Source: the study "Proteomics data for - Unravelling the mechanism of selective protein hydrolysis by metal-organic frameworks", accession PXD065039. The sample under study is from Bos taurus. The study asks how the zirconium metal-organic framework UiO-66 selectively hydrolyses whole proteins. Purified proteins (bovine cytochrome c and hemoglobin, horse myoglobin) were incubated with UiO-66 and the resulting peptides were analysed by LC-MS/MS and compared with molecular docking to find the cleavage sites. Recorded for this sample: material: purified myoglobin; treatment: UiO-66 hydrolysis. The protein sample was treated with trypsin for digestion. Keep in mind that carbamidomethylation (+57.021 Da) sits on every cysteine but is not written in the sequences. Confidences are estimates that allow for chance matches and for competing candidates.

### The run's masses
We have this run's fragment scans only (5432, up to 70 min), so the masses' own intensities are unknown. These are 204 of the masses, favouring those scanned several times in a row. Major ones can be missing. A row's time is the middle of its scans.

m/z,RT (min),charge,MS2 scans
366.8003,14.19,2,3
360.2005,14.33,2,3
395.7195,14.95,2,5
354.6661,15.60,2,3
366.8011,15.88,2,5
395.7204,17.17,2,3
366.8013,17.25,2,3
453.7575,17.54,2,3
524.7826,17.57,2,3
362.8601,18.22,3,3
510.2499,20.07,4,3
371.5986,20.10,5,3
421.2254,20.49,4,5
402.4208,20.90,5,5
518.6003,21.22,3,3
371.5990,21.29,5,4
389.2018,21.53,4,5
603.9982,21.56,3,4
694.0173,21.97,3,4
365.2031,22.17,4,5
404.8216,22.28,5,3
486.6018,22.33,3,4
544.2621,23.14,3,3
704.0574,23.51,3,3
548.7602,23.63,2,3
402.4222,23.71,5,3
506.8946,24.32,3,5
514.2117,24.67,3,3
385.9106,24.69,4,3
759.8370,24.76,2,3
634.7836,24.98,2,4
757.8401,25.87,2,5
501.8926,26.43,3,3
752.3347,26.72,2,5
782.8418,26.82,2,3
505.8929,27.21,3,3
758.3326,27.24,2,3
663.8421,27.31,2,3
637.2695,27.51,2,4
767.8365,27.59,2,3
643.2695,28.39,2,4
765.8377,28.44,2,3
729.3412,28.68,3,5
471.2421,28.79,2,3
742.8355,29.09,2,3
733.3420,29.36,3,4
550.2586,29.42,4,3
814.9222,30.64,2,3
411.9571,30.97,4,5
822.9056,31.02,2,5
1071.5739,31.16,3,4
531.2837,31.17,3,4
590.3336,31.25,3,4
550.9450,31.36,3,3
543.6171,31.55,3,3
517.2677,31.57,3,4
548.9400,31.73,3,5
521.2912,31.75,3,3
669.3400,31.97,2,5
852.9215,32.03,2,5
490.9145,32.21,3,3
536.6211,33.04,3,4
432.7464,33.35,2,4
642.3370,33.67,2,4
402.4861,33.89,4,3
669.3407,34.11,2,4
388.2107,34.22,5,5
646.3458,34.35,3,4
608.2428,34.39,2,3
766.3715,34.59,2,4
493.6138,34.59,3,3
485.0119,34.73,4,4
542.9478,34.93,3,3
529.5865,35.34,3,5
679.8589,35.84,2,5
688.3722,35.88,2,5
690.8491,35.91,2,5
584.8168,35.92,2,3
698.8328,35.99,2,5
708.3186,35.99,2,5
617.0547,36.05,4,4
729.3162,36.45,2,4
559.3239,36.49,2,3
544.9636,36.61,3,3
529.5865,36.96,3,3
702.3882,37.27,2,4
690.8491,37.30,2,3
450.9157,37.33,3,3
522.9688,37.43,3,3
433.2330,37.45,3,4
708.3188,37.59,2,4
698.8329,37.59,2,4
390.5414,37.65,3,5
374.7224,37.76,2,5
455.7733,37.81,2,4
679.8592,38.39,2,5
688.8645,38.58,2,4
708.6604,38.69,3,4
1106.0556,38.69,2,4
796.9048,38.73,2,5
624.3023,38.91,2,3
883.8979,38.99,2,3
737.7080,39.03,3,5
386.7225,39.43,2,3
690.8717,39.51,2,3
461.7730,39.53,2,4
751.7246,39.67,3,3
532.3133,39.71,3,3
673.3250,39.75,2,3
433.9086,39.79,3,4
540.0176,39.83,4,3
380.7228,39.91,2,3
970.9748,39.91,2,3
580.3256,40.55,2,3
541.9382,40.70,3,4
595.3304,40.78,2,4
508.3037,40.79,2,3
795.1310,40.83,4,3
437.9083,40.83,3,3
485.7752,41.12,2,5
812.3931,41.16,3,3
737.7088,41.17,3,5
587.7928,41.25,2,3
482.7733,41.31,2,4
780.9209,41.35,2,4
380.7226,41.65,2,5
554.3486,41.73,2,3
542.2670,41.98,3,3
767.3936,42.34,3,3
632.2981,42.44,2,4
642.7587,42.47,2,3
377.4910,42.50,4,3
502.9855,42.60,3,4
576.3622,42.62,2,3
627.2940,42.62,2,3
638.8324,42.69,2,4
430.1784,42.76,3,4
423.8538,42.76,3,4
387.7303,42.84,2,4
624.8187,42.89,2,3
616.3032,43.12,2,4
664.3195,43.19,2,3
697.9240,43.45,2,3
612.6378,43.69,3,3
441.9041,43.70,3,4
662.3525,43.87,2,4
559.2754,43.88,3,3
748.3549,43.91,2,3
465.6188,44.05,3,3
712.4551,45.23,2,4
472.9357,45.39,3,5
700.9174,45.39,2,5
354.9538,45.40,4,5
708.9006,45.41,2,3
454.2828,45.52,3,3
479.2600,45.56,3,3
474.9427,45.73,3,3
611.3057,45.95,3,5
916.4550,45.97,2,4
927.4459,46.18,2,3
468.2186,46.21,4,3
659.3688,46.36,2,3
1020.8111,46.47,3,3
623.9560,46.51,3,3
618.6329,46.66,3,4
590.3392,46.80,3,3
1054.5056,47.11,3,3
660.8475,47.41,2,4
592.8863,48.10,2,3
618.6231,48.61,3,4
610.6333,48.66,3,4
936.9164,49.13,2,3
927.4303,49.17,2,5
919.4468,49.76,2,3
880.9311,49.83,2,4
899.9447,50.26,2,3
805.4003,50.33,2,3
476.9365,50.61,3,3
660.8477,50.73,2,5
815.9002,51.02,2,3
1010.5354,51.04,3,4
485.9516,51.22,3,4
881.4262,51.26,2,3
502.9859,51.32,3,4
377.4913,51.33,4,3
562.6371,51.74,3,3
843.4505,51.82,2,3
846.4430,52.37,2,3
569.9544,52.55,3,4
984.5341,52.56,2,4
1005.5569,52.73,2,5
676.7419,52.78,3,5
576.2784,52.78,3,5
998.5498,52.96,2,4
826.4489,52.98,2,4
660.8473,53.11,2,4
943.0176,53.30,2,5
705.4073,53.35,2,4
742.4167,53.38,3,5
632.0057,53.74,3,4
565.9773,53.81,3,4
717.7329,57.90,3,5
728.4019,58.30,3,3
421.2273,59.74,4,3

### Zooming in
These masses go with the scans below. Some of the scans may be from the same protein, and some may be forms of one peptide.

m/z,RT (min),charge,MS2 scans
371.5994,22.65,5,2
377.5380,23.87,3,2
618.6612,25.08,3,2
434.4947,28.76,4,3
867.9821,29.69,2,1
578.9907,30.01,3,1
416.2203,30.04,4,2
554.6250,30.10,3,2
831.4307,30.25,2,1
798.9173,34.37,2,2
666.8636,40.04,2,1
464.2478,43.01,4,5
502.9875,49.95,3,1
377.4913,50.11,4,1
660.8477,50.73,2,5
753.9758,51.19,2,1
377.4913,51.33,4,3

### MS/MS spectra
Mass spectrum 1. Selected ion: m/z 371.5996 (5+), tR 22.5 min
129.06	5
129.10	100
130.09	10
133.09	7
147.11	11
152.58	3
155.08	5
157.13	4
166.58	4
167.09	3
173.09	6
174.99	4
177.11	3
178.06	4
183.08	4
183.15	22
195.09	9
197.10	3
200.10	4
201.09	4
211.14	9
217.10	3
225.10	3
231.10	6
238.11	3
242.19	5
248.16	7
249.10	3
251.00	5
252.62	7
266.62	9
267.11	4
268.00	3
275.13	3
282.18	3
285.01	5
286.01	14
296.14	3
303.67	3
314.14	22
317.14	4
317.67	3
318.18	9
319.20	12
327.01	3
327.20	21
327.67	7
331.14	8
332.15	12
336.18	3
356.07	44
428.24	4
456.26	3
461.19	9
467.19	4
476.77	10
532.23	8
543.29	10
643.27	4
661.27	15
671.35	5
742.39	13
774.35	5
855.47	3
Best candidate: GHHEAELKPLAQSHATK, almost certain
Ion assignments:
129.06	5	?
129.10	100	y1-H2O
130.09	10	y1-NH3
133.09	7	?
147.11	11	y1
152.58	3	?
155.08	5	?
157.13	4	?
166.58	4	b3²⁺
167.09	3	a2
173.09	6	?
174.99	4	?
177.11	3	?
178.06	4	?
183.08	4	?
183.15	22	?
195.09	9	b2
197.10	3	?
200.10	4	?
201.09	4	?
211.14	9	?
217.10	3	?
225.10	3	?
231.10	6	b4²⁺
238.11	3	?
242.19	5	?
248.16	7	y2
249.10	3	?
251.00	5	?
252.62	7	?
266.62	9	b5²⁺
267.11	4	?
268.00	3	?
275.13	3	?
282.18	3	internal PLA
285.01	5	?
286.01	14	?
296.14	3	internal SHA
303.67	3	?
314.14	22	b3-H2O
317.14	4	?
317.67	3	?
318.18	9	y9³⁺
319.20	12	y3
327.01	3	?
327.20	21	?
327.67	7	y6-NH3²⁺
331.14	8	b6²⁺
332.15	12	b3
336.18	3	y6²⁺
356.07	44	?
428.24	4	y8²⁺
456.26	3	y4
461.19	9	b4
467.19	4	internal HEAE
476.77	10	y9²⁺
532.23	8	b5
543.29	10	y5
643.27	4	b6-H2O
661.27	15	b6
671.35	5	y6
742.39	13	y7
774.35	5	b7
855.47	3	y8

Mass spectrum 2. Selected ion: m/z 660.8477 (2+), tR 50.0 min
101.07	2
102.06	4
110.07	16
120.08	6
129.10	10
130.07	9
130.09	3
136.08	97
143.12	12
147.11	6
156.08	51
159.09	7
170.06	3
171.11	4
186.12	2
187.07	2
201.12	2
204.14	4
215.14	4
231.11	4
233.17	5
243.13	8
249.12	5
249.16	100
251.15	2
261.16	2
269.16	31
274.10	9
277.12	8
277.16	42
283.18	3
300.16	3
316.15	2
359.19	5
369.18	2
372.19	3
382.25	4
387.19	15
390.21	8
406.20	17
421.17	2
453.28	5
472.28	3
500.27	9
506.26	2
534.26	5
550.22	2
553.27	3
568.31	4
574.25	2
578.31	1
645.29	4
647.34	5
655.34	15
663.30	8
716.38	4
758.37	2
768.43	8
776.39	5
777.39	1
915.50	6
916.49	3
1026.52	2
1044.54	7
Best candidate: YLEFISDAIIH, almost certain
Ion assignments:
101.07	2	?
102.06	4	imm. E
110.07	16	imm. H
120.08	6	imm. F
129.10	10	?
130.07	9	?
130.09	3	?
136.08	97	imm. Y
143.12	12	?
147.11	6	?
156.08	51	y1
159.09	7	?
170.06	3	?
171.11	4	?
186.12	2	?
187.07	2	internal DA
201.12	2	internal IS
204.14	4	?
215.14	4	internal LE-CO
231.11	4	?
233.17	5	internal FI-CO
243.13	8	internal LE
249.12	5	internal EF-CO
249.16	100	a2
251.15	2	y2-H2O
261.16	2	internal FI
269.16	31	y2
274.10	9	internal SDA
277.12	8	internal EF
277.16	42	b2
283.18	3	?
300.16	3	internal DAI
316.15	2	internal ISD
359.19	5	?
369.18	2	?
372.19	3	internal LEF-H2O
382.25	4	y3
387.19	15	internal ISDA
390.21	8	internal LEF
406.20	17	b3
421.17	2	?
453.28	5	y4
472.28	3	?
500.27	9	?
506.26	2	?
534.26	5	?
550.22	2	?
553.27	3	b4
568.31	4	y5
574.25	2	?
578.31	1	?
645.29	4	?
647.34	5	?
655.34	15	y6
663.30	8	?
716.38	4	?
758.37	2	?
768.43	8	y7
776.39	5	?
777.39	1	?
915.50	6	y8
916.49	3	?
1026.52	2	?
1044.54	7	y9

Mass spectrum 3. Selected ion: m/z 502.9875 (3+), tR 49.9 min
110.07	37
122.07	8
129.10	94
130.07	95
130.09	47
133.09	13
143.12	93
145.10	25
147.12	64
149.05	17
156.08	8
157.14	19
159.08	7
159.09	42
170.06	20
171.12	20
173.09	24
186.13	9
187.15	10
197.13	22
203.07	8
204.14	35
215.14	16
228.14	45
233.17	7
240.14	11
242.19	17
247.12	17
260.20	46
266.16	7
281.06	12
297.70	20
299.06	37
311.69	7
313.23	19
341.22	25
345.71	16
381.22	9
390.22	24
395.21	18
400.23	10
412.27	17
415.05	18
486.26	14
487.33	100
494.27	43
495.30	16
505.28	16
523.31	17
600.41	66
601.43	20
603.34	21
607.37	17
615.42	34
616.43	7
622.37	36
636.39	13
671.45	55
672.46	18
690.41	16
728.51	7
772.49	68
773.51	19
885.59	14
Best candidate: KHGTVVLTALGGILK, almost certain
Ion assignments:
110.07	37	imm. H
122.07	8	?
129.10	94	y1-H2O
130.07	95	?
130.09	47	y1-NH3
133.09	13	?
143.12	93	?
145.10	25	?
147.12	64	y1
149.05	17	?
156.08	8	?
157.14	19	?
159.08	7	?
159.09	42	?
170.06	20	?
171.12	20	?
173.09	24	?
186.13	9	?
187.15	10	y3²⁺
197.13	22	?
203.07	8	?
204.14	35	?
215.14	16	?
228.14	45	internal LGG
233.17	7	?
240.14	11	?
242.19	17	?
247.12	17	?
260.20	46	y2
266.16	7	b2
281.06	12	?
297.70	20	?
299.06	37	?
311.69	7	b6²⁺
313.23	19	?
341.22	25	internal LGGI
345.71	16	?
381.22	9	?
390.22	24	?
395.21	18	?
400.23	10	?
412.27	17	?
415.05	18	?
486.26	14	?
487.33	100	y5
494.27	43	?
495.30	16	?
505.28	16	b5-H2O
523.31	17	b5
600.41	66	y6
601.43	20	?
603.34	21	?
607.37	17	?
615.42	34	?
616.43	7	?
622.37	36	b6
636.39	13	?
671.45	55	y7
672.46	18	?
690.41	16	?
728.51	7	?
772.49	68	y8
773.51	19	?
885.59	14	y9

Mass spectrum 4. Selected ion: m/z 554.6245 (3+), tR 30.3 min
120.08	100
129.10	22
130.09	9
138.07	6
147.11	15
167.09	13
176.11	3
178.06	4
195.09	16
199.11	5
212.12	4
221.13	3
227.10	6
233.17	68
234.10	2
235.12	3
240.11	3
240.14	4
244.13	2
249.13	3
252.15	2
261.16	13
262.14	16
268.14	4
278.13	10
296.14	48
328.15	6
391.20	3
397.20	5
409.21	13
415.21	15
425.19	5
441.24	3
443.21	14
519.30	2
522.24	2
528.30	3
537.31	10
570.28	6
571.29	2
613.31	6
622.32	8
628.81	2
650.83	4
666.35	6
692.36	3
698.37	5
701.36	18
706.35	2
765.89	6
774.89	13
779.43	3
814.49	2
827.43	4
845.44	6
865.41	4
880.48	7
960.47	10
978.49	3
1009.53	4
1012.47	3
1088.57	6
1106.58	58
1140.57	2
Best candidate: LFTGHPETLEKFDK, almost certain
Ion assignments:
120.08	100	imm. F
129.10	22	y1-H2O
130.09	9	y1-NH3
138.07	6	?
147.11	15	y1
167.09	13	internal GH-CO
176.11	3	?
178.06	4	?
195.09	16	internal GH
199.11	5	internal PE-CO
212.12	4	?
221.13	3	internal FT-CO
227.10	6	internal PE
233.17	68	a2
234.10	2	?
235.12	3	internal HP
240.11	3	?
240.14	4	?
244.13	2	y2-H2O
249.13	3	internal FT
252.15	2	?
261.16	13	b2
262.14	16	y2
268.14	4	?
278.13	10	internal TGH-H2O
296.14	48	internal TGH
328.15	6	internal PET
391.20	3	y3-H2O
397.20	5	?
409.21	13	y3
415.21	15	?
425.19	5	?
441.24	3	internal PETL
443.21	14	internal FTGH
519.30	2	y4-H2O
522.24	2	?
528.30	3	?
537.31	10	y4
570.28	6	internal PETLE
571.29	2	?
613.31	6	y10-H2O²⁺
622.32	8	y10²⁺
628.81	2	?
650.83	4	y11²⁺
666.35	6	y5
692.36	3	b12-NH3²⁺
698.37	5	internal PETLEK
701.36	18	y12²⁺
706.35	2	?
765.89	6	y13-H2O²⁺
774.89	13	y13²⁺
779.43	3	y6
814.49	2	?
827.43	4	?
845.44	6	?
865.41	4	?
880.48	7	y7
960.47	10	?
978.49	3	?
1009.53	4	y8
1012.47	3	?
1088.57	6	y9-H2O
1106.58	58	y9
1140.57	2	?

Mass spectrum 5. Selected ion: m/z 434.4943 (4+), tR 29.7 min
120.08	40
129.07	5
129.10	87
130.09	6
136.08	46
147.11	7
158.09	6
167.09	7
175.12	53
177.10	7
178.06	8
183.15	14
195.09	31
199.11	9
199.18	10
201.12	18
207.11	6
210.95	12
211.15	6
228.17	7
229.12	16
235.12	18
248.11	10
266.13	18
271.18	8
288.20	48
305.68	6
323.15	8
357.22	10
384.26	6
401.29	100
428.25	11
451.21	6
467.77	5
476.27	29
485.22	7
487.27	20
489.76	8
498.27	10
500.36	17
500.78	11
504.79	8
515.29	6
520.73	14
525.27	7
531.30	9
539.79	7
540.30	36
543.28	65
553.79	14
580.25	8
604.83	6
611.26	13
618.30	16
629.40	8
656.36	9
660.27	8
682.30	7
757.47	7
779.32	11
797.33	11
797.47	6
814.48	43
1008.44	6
Best candidate: KVEADIAGHGQEVLIR, almost certain
Ion assignments:
120.08	40	?
129.07	5	internal AG
129.10	87	?
130.09	6	?
136.08	46	?
147.11	7	?
158.09	6	y1-NH3
167.09	7	internal GH-CO
175.12	53	y1
177.10	7	?
178.06	8	?
183.15	14	?
195.09	31	internal GH
199.11	9	?
199.18	10	?
201.12	18	internal VE-CO
207.11	6	?
210.95	12	?
211.15	6	b2-NH3
228.17	7	b2
229.12	16	internal VE
235.12	18	?
248.11	10	?
266.13	18	internal AGH
271.18	8	y2-NH3
288.20	48	y2
305.68	6	?
323.15	8	internal HGQ
357.22	10	b3
384.26	6	y3-NH3
401.29	100	y3
428.25	11	b4
451.21	6	?
467.77	5	?
476.27	29	y8²⁺
485.22	7	?
487.27	20	?
489.76	8	b10²⁺
498.27	10	?
500.36	17	y4
500.78	11	?
504.79	8	y9²⁺
515.29	6	?
520.73	14	?
525.27	7	b5-H2O
531.30	9	y10-H2O²⁺
539.79	7	?
540.30	36	y10²⁺
543.28	65	b5
553.79	14	b11²⁺
580.25	8	?
604.83	6	?
611.26	13	?
618.30	16	b12²⁺
629.40	8	y5
656.36	9	b6
660.27	8	?
682.30	7	?
757.47	7	?
779.32	11	?
797.33	11	?
797.47	6	?
814.48	43	y7
1008.44	6	?

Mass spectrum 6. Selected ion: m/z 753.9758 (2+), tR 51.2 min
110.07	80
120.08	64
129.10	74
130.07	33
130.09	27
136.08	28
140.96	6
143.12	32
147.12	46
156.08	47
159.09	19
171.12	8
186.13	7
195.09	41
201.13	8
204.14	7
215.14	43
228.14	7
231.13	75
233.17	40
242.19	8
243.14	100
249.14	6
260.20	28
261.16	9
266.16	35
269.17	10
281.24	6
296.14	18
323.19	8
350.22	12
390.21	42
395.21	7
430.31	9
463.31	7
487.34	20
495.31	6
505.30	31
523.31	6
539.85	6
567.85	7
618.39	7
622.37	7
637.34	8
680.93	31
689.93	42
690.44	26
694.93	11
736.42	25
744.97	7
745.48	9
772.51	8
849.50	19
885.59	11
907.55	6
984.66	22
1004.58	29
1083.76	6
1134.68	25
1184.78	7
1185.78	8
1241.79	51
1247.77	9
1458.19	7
Same neutral mass as scan 3, at another charge. Recurring here: that scan's b2, b5, b6, y1, y2, y5, y8 and y9.
Best candidate: KHGTVVLTALGGILK, almost certain
Ion assignments:
110.07	80	imm. H
120.08	64	?
129.10	74	y1-H2O
130.07	33	?
130.09	27	y1-NH3
136.08	28	?
140.96	6	?
143.12	32	?
147.12	46	y1
156.08	47	?
159.09	19	?
171.12	8	?
186.13	7	?
195.09	41	?
201.13	8	?
204.14	7	?
215.14	43	?
228.14	7	internal LGG
231.13	75	?
233.17	40	?
242.19	8	y2-H2O
243.14	100	?
249.14	6	b2-NH3
260.20	28	y2
261.16	9	?
266.16	35	b2
269.17	10	?
281.24	6	?
296.14	18	internal HGT
323.19	8	b3
350.22	12	?
390.21	42	?
395.21	7	internal HGTV
430.31	9	y4
463.31	7	?
487.34	20	y5
495.31	6	a5
505.30	31	b5-H2O
523.31	6	b5
539.85	6	?
567.85	7	b12²⁺
618.39	7	?
622.37	7	b6
637.34	8	?
680.93	31	b14²⁺
689.93	42	y14²⁺
690.44	26	?
694.93	11	?
736.42	25	?
744.97	7	precursor-H2O²⁺
745.48	9	precursor-NH3²⁺
772.51	8	y8
849.50	19	?
885.59	11	y9
907.55	6	b9
984.66	22	y10
1004.58	29	?
1083.76	6	?
1134.68	25	b12
1184.78	7	y12
1185.78	8	y12 isotope
1241.79	51	y13
1247.77	9	b13
1458.19	7	?

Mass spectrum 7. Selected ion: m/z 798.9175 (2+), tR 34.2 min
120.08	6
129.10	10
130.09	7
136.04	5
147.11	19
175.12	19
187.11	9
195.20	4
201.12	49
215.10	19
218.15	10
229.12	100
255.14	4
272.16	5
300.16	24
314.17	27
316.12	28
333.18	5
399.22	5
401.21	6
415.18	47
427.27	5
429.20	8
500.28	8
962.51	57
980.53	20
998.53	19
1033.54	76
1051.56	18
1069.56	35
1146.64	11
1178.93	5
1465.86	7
Best candidate: no confident match

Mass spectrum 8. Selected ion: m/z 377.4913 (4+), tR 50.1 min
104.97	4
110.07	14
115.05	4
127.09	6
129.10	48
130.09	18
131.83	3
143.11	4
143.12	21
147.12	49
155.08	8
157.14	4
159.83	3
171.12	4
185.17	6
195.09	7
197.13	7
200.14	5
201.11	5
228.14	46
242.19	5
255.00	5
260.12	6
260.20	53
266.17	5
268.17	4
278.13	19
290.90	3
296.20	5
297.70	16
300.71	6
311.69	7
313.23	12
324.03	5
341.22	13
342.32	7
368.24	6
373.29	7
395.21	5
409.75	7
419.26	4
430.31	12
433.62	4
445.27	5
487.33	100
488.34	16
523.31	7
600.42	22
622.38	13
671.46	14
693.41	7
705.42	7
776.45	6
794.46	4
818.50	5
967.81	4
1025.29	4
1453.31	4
The same neutral mass as scan 6, in a different charge state. Shared peaks include that scan's b2, b5, b6, y1, y2, y4 and y5.
Best candidate: KHGTVVLTALGGILK, almost certain
Ion assignments:
104.97	4	?
110.07	14	imm. H
115.05	4	?
127.09	6	?
129.10	48	y1-H2O
130.09	18	y1-NH3
131.83	3	?
143.11	4	?
143.12	21	?
147.12	49	y1
155.08	8	?
157.14	4	?
159.83	3	?
171.12	4	?
185.17	6	?
195.09	7	?
197.13	7	?
200.14	5	?
201.11	5	?
228.14	46	internal LGG
242.19	5	y2-H2O
255.00	5	?
260.12	6	?
260.20	53	y2
266.17	5	b2
268.17	4	?
278.13	19	?
290.90	3	?
296.20	5	?
297.70	16	?
300.71	6	y6²⁺
311.69	7	b6²⁺
313.23	12	?
324.03	5	?
341.22	13	internal LGGI
342.32	7	?
368.24	6	b7²⁺
373.29	7	y3
395.21	5	internal HGTV
409.75	7	b8-H2O²⁺
419.26	4	?
430.31	12	y4
433.62	4	?
445.27	5	b9-H2O²⁺
487.33	100	y5
488.34	16	?
523.31	7	b5
600.42	22	y6
622.38	13	b6
671.46	14	y7
693.41	7	?
705.42	7	?
776.45	6	?
794.46	4	?
818.50	5	b8-H2O
967.81	4	?
1025.29	4	?
1453.31	4	?

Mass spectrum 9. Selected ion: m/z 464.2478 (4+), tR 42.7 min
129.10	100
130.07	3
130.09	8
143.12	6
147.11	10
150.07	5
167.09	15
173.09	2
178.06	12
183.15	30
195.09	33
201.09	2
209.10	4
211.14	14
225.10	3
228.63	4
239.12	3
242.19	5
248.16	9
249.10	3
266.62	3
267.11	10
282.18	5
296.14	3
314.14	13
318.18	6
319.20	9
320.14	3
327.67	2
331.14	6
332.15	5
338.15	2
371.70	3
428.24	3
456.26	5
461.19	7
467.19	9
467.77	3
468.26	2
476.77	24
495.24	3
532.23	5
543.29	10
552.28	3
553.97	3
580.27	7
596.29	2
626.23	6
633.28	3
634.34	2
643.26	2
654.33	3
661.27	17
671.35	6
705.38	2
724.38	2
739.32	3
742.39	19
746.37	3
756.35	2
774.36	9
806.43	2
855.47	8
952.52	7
Same neutral mass as scan 1, at another charge, but 20 min later. Recurring here: scan 1's y4, y5, y6, y7, y8, y8²⁺, y9²⁺ and y9³⁺.
Best candidate: GHHEAELKPLAQSHATK, almost certain
Ion assignments:
129.10	100	y1-H2O
130.07	3	?
130.09	8	y1-NH3
143.12	6	?
147.11	10	y1
150.07	5	?
167.09	15	a2
173.09	2	internal AT
178.06	12	?
183.15	30	internal PL-CO
195.09	33	b2
201.09	2	internal EA
209.10	4	internal HA
211.14	14	internal PL
225.10	3	internal SH
228.63	4	y4²⁺
239.12	3	internal HE-CO
242.19	5	internal LK
248.16	9	y2
249.10	3	internal HE-H2O
266.62	3	b5²⁺
267.11	10	internal HE
282.18	5	internal PLA
296.14	3	internal SHA
314.14	13	b3-H2O
318.18	6	y9³⁺
319.20	9	y3
320.14	3	internal HEA-H2O
327.67	2	y6-NH3²⁺
331.14	6	b6²⁺
332.15	5	b3
338.15	2	internal HEA
371.70	3	y7²⁺
428.24	3	y8²⁺
456.26	5	y4
461.19	7	b4
467.19	9	internal HEAE
467.77	3	y9-H2O²⁺
468.26	2	?
476.77	24	y9²⁺
495.24	3	?
532.23	5	b5
543.29	10	y5
552.28	3	?
553.97	3	?
580.27	7	?
596.29	2	?
626.23	6	?
633.28	3	a6
634.34	2	internal PLAQSH
643.26	2	b6-H2O
654.33	3	?
661.27	17	b6
671.35	6	y6
705.38	2	?
724.38	2	y7-H2O
739.32	3	?
742.39	19	y7
746.37	3	?
756.35	2	?
774.36	9	b7
806.43	2	?
855.47	8	y8
952.52	7	y9

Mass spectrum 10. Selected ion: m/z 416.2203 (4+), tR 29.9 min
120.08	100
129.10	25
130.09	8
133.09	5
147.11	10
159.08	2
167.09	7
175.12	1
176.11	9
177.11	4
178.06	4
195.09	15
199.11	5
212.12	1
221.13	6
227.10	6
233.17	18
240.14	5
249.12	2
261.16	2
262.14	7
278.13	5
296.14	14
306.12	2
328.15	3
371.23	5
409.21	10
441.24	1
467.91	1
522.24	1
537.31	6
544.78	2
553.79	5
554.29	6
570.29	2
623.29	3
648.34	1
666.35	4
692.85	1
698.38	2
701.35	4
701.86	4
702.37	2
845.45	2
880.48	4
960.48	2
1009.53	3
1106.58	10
Same neutral mass as scan 4, in a different charge state and at about the same time. The peaks in common include scan 4's y2, y3, y4, y5, y7, y8, y9 and y12²⁺.
Best candidate: LFTGHPETLEKFDK, almost certain
Ion assignments:
120.08	100	imm. F
129.10	25	y1-H2O
130.09	8	y1-NH3
133.09	5	?
147.11	10	y1
159.08	2	internal TG
167.09	7	internal GH-CO
175.12	1	?
176.11	9	?
177.11	4	?
178.06	4	?
195.09	15	internal GH
199.11	5	internal PE-CO
212.12	1	?
221.13	6	internal FT-CO
227.10	6	internal PE
233.17	18	a2
240.14	5	?
249.12	2	internal FT
261.16	2	b2
262.14	7	y2
278.13	5	internal TGH-H2O
296.14	14	internal TGH
306.12	2	?
328.15	3	internal PET
371.23	5	internal LEK
409.21	10	y3
441.24	1	internal PETL
467.91	1	y12³⁺
522.24	1	?
537.31	6	y4
544.78	2	y9-H2O²⁺
553.79	5	y9²⁺
554.29	6	y9²⁺ isotope
570.29	2	?
623.29	3	?
648.34	1	y5-H2O
666.35	4	y5
692.85	1	?
698.38	2	internal PETLEK
701.35	4	y12²⁺
701.86	4	y12²⁺ isotope
702.37	2	?
845.45	2	?
880.48	4	y7
960.48	2	?
1009.53	3	y8
1106.58	10	y9

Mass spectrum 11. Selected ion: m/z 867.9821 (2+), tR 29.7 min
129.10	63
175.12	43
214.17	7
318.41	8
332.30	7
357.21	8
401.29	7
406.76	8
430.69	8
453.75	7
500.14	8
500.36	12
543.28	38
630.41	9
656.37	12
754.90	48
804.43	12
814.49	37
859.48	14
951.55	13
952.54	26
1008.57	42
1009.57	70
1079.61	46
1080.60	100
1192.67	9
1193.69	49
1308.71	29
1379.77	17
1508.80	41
The same neutral mass as scan 5, at another charge and at about the same time. Shared peaks include scan 5's b3, b5, b6, y1, y3, y4 and y7.
Best candidate: KVEADIAGHGQEVLIR, almost certain
Ion assignments:
129.10	63	?
175.12	43	y1
214.17	7	?
318.41	8	?
332.30	7	?
357.21	8	b3
401.29	7	y3
406.76	8	?
430.69	8	?
453.75	7	?
500.14	8	?
500.36	12	y4
543.28	38	b5
630.41	9	?
656.37	12	b6
754.90	48	?
804.43	12	?
814.49	37	y7
859.48	14	precursor-NH3²⁺
951.55	13	y8
952.54	26	?
1008.57	42	y9
1009.57	70	?
1079.61	46	y10
1080.60	100	?
1192.67	9	y11
1193.69	49	?
1308.71	29	?
1379.77	17	?
1508.80	41	?

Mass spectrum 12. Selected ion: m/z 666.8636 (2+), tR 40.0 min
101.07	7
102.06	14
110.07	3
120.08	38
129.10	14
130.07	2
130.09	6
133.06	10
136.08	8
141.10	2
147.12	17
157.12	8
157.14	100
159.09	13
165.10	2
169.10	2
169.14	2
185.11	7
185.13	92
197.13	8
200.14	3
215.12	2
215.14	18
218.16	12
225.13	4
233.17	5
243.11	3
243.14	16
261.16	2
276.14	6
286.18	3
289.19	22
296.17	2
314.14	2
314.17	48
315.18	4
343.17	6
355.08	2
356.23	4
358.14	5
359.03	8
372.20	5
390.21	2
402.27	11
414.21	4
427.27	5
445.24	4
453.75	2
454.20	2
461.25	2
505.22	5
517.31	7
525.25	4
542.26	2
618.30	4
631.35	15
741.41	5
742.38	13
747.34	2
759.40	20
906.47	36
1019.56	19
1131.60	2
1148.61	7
Best candidate: ALELFQNDIAAK, more likely than not
Ion assignments:
101.07	7	?
102.06	14	?
110.07	3	?
120.08	38	imm. F
129.10	14	?
130.07	2	?
130.09	6	?
133.06	10	?
136.08	8	?
141.10	2	?
147.12	17	y1
157.12	8	?
157.14	100	?
159.09	13	?
165.10	2	?
169.10	2	?
169.14	2	?
185.11	7	?
185.13	92	?
197.13	8	?
200.14	3	y2-H2O
215.12	2	?
215.14	18	?
218.16	12	?
225.13	4	?
233.17	5	?
243.11	3	?
243.14	16	?
261.16	2	?
276.14	6	?
286.18	3	a3
289.19	22	y3
296.17	2	?
314.14	2	?
314.17	48	b3
315.18	4	?
343.17	6	?
355.08	2	?
356.23	4	?
358.14	5	?
359.03	8	?
372.20	5	?
390.21	2	?
402.27	11	y4
414.21	4	?
427.27	5	?
445.24	4	?
453.75	2	?
454.20	2	?
461.25	2	?
505.22	5	?
517.31	7	y5
525.25	4	?
542.26	2	?
618.30	4	?
631.35	15	y6
741.41	5	?
742.38	13	y7-NH3
747.34	2	?
759.40	20	y7
906.47	36	y8
1019.56	19	y9
1131.60	2	?
1148.61	7	y10

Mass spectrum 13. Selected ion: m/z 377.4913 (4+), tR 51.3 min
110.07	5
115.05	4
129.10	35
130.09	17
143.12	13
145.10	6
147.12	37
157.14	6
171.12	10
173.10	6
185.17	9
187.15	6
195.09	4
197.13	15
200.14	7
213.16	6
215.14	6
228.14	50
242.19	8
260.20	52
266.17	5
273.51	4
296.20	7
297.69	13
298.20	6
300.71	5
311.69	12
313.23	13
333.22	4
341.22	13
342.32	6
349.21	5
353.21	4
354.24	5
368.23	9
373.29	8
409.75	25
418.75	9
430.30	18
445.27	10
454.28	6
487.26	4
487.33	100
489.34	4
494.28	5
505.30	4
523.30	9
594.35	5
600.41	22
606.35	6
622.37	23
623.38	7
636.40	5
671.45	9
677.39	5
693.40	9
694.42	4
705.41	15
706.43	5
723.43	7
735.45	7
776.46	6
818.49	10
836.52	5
Same precursor as scan 8. Shared peaks include that scan's b6, b6²⁺, b7²⁺, y1, y4, y5, y6 and y7.
Best candidate: KHGTVVLTALGGILK, almost certain
Ion assignments:
110.07	5	imm. H
115.05	4	?
129.10	35	?
130.09	17	y1-NH3
143.12	13	?
145.10	6	?
147.12	37	y1
157.14	6	?
171.12	10	?
173.10	6	?
185.17	9	?
187.15	6	?
195.09	4	?
197.13	15	?
200.14	7	?
213.16	6	?
215.14	6	?
228.14	50	?
242.19	8	?
260.20	52	?
266.17	5	?
273.51	4	?
296.20	7	?
297.69	13	?
298.20	6	?
300.71	5	?
311.69	12	b6²⁺
313.23	13	?
333.22	4	?
341.22	13	internal LGGI
342.32	6	?
349.21	5	?
353.21	4	?
354.24	5	?
368.23	9	b7²⁺
373.29	8	?
409.75	25	b8-H2O²⁺
418.75	9	b8²⁺
430.30	18	y4
445.27	10	b9-H2O²⁺
454.28	6	b14³⁺
487.26	4	?
487.33	100	y5
489.34	4	?
494.28	5	?
505.30	4	?
523.30	9	b5
594.35	5	?
600.41	22	y6
606.35	6	?
622.37	23	b6
623.38	7	?
636.40	5	?
671.45	9	y7
677.39	5	?
693.40	9	?
694.42	4	?
705.41	15	?
706.43	5	?
723.43	7	?
735.45	7	b7
776.46	6	?
818.49	10	b8-H2O
836.52	5	?

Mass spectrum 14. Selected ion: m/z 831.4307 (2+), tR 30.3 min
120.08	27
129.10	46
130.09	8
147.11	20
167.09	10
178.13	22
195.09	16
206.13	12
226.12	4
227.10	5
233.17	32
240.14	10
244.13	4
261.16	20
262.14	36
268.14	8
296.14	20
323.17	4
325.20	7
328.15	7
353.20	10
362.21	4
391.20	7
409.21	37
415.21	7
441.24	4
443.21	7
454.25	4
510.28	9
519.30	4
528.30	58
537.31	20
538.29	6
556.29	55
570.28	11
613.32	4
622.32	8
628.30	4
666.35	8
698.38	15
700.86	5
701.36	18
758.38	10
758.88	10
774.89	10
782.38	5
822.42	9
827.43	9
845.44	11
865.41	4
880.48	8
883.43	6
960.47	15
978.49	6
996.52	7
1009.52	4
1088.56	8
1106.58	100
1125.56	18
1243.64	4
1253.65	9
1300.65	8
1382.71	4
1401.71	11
Same neutral mass as scan 4, in a different charge state and at about the same time. The peaks in common include scan 4's y4, y5, y7, y8, y9, y10²⁺, y12²⁺ and y13²⁺.
Best candidate: LFTGHPETLEKFDK, almost certain
Ion assignments:
120.08	27	imm. F
129.10	46	y1-H2O
130.09	8	y1-NH3
147.11	20	y1
167.09	10	internal GH-CO
178.13	22	?
195.09	16	internal GH
206.13	12	?
226.12	4	?
227.10	5	internal PE
233.17	32	a2
240.14	10	?
244.13	4	y2-H2O
261.16	20	b2
262.14	36	y2
268.14	8	?
296.14	20	internal TGH
323.17	4	?
325.20	7	?
328.15	7	internal PET
353.20	10	?
362.21	4	b3
391.20	7	y3-H2O
409.21	37	y3
415.21	7	?
441.24	4	internal PETL
443.21	7	internal FTGH
454.25	4	?
510.28	9	?
519.30	4	y4-H2O
528.30	58	a5
537.31	20	y4
538.29	6	?
556.29	55	b5
570.28	11	internal PETLE
613.32	4	y10-H2O²⁺
622.32	8	y10²⁺
628.30	4	?
666.35	8	y5
698.38	15	internal PETLEK
700.86	5	b12²⁺
701.36	18	y12²⁺
758.38	10	b13²⁺
758.88	10	b13²⁺ isotope
774.89	10	y13²⁺
782.38	5	b7
822.42	9	precursor-H2O²⁺
827.43	9	?
845.44	11	?
865.41	4	?
880.48	8	y7
883.43	6	b8
960.47	15	?
978.49	6	?
996.52	7	b9
1009.52	4	y8
1088.56	8	y9-H2O
1106.58	100	y9
1125.56	18	b10
1243.64	4	y10
1253.65	9	b11
1300.65	8	y11
1382.71	4	b12-H2O
1401.71	11	y12

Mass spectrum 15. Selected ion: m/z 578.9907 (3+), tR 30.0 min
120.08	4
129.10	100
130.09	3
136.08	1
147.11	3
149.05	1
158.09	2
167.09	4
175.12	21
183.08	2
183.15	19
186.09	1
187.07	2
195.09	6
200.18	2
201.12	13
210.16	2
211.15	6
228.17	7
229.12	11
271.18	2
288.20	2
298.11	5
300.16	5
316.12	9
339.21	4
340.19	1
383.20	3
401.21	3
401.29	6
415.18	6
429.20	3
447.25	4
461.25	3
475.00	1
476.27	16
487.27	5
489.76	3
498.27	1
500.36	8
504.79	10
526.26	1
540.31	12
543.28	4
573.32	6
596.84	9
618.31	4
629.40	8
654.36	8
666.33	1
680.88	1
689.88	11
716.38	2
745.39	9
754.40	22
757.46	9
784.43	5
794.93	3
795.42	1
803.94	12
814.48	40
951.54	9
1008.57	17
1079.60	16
Same neutral mass as scan 11, in a different charge state and at about the same time. The peaks in common include scan 11's b5, y1, y3, y4, y7, y8, y9 and y10.
Best candidate: KVEADIAGHGQEVLIR, almost certain
Ion assignments:
120.08	4	?
129.10	100	?
130.09	3	?
136.08	1	?
147.11	3	?
149.05	1	?
158.09	2	y1-NH3
167.09	4	internal GH-CO
175.12	21	y1
183.08	2	?
183.15	19	?
186.09	1	internal GQ
187.07	2	internal AD
195.09	6	internal GH
200.18	2	a2
201.12	13	internal VE-CO
210.16	2	b2-H2O
211.15	6	b2-NH3
228.17	7	b2
229.12	11	internal VE
271.18	2	y2-NH3
288.20	2	y2
298.11	5	internal EAD-H2O
300.16	5	internal VEA
316.12	9	internal EAD
339.21	4	b3-H2O
340.19	1	b3-NH3
383.20	3	?
401.21	3	?
401.29	6	y3
415.18	6	internal VEAD
429.20	3	internal EADI
447.25	4	?
461.25	3	b9²⁺
475.00	1	?
476.27	16	y8²⁺
487.27	5	?
489.76	3	b10²⁺
498.27	1	?
500.36	8	y4
504.79	10	y9²⁺
526.26	1	b5-NH3
540.31	12	y10²⁺
543.28	4	b5
573.32	6	precursor-NH3³⁺
596.84	9	y11²⁺
618.31	4	b12²⁺
629.40	8	y5
654.36	8	y12²⁺
666.33	1	?
680.88	1	y13-H2O²⁺
689.88	11	y13²⁺
716.38	2	?
745.39	9	y14-H2O²⁺
754.40	22	y14²⁺
757.46	9	y6
784.43	5	b8
794.93	3	y15-H2O²⁺
795.42	1	y15-NH3²⁺
803.94	12	y15²⁺
814.48	40	y7
951.54	9	y8
1008.57	17	y9
1079.60	16	y10

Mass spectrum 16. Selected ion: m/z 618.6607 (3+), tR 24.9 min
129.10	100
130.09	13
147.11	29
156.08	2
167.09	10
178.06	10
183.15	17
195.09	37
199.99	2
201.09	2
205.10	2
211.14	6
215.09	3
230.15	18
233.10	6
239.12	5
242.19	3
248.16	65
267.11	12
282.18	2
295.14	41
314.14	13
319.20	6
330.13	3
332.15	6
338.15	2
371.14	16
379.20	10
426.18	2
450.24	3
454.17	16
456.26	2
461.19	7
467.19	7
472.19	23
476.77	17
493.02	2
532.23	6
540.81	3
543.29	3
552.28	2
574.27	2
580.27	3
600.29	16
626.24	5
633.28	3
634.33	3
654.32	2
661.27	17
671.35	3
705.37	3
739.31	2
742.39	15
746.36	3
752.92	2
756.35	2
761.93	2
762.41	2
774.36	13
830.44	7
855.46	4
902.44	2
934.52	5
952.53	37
Same neutral mass as scan 1, at another charge, but 2 min later. Shared peaks include scan 1's y1, y2, y3, y4, y5, y6, y7 and y9²⁺.
Best candidate: GHHEAELKPLAQSHATK, almost certain
Ion assignments:
129.10	100	y1-H2O
130.09	13	y1-NH3
147.11	29	y1
156.08	2	?
167.09	10	a2
178.06	10	?
183.15	17	internal PL-CO
195.09	37	b2
199.99	2	?
201.09	2	internal EA
205.10	2	?
211.14	6	internal PL
215.09	3	?
230.15	18	y2-H2O
233.10	6	?
239.12	5	internal HE-CO
242.19	3	internal LK
248.16	65	y2
267.11	12	internal HE
282.18	2	internal PLA
295.14	41	?
314.14	13	b3-H2O
319.20	6	y3
330.13	3	internal EAE
332.15	6	b3
338.15	2	internal HEA
371.14	16	?
379.20	10	?
426.18	2	?
450.24	3	?
454.17	16	?
456.26	2	y4
461.19	7	b4
467.19	7	internal HEAE
472.19	23	?
476.77	17	y9²⁺
493.02	2	?
532.23	6	b5
540.81	3	y10²⁺
543.29	3	y5
552.28	2	?
574.27	2	?
580.27	3	?
600.29	16	?
626.24	5	?
633.28	3	a6
634.33	3	internal PLAQSH
654.32	2	?
661.27	17	b6
671.35	3	y6
705.37	3	?
739.31	2	?
742.39	15	y7
746.36	3	a7
752.92	2	y14-H2O²⁺
756.35	2	b7-H2O
761.93	2	y14²⁺
762.41	2	?
774.36	13	b7
830.44	7	y15²⁺
855.46	4	?
902.44	2	?
934.52	5	y9-H2O
952.53	37	y9

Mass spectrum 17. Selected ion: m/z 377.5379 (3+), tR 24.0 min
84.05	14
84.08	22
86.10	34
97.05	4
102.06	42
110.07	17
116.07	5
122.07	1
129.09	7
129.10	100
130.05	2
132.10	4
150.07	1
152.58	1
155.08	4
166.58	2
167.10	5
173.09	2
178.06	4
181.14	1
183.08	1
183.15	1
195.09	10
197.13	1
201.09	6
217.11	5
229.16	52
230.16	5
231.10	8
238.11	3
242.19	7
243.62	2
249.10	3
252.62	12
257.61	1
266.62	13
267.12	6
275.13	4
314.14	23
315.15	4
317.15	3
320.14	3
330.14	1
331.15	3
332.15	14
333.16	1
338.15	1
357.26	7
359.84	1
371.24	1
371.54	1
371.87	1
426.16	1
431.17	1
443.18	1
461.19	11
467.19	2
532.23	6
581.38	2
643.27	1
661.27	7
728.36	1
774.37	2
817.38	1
Against scan 16, this peptide measures about 723.37 Da lighter. Recurring here: scan 16's b3, b4, b5 and b6. Moved by the same mass: scan 16's y9 to 229.16 (y2 here).
Best candidate: GHHEAELKPL, almost certain
Ion assignments:
84.05	14	?
84.08	22	?
86.10	34	imm. L/I
97.05	4	?
102.06	42	?
110.07	17	imm. H
116.07	5	?
122.07	1	?
129.09	7	?
129.10	100	?
130.05	2	?
132.10	4	y1
150.07	1	?
152.58	1	?
155.08	4	?
166.58	2	b3²⁺
167.10	5	a2
173.09	2	?
178.06	4	?
181.14	1	?
183.08	1	?
183.15	1	?
195.09	10	?
197.13	1	?
201.09	6	?
217.11	5	?
229.16	52	y2
230.16	5	?
231.10	8	?
238.11	3	?
242.19	7	?
243.62	2	?
249.10	3	?
252.62	12	?
257.61	1	b5-H2O²⁺
266.62	13	?
267.12	6	?
275.13	4	?
314.14	23	b3-H2O
315.15	4	?
317.15	3	?
320.14	3	?
330.14	1	?
331.15	3	?
332.15	14	b3
333.16	1	?
338.15	1	?
357.26	7	?
359.84	1	?
371.24	1	?
371.54	1	?
371.87	1	?
426.16	1	?
431.17	1	?
443.18	1	b4-H2O
461.19	11	b4
467.19	2	internal HEAE
532.23	6	b5
581.38	2	?
643.27	1	b6-H2O
661.27	7	b6
728.36	1	?
774.37	2	?
817.38	1	?

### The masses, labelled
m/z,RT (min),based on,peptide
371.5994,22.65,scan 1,GHHEAELKPLAQSHATK
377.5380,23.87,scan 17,GHHEAELKPL
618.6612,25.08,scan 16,GHHEAELKPLAQSHATK
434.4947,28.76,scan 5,KVEADIAGHGQEVLIR
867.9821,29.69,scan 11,KVEADIAGHGQEVLIR
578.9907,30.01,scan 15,KVEADIAGHGQEVLIR
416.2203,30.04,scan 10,LFTGHPETLEKFDK
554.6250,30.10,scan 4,LFTGHPETLEKFDK
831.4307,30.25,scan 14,LFTGHPETLEKFDK
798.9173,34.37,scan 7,unknown
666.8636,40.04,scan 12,ALELFQNDIAAK (uncertain)
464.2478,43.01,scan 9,GHHEAELKPLAQSHATK
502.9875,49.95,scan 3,KHGTVVLTALGGILK
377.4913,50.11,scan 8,KHGTVVLTALGGILK
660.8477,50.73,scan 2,YLEFISDAIIH
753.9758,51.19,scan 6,KHGTVVLTALGGILK
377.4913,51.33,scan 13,KHGTVVLTALGGILK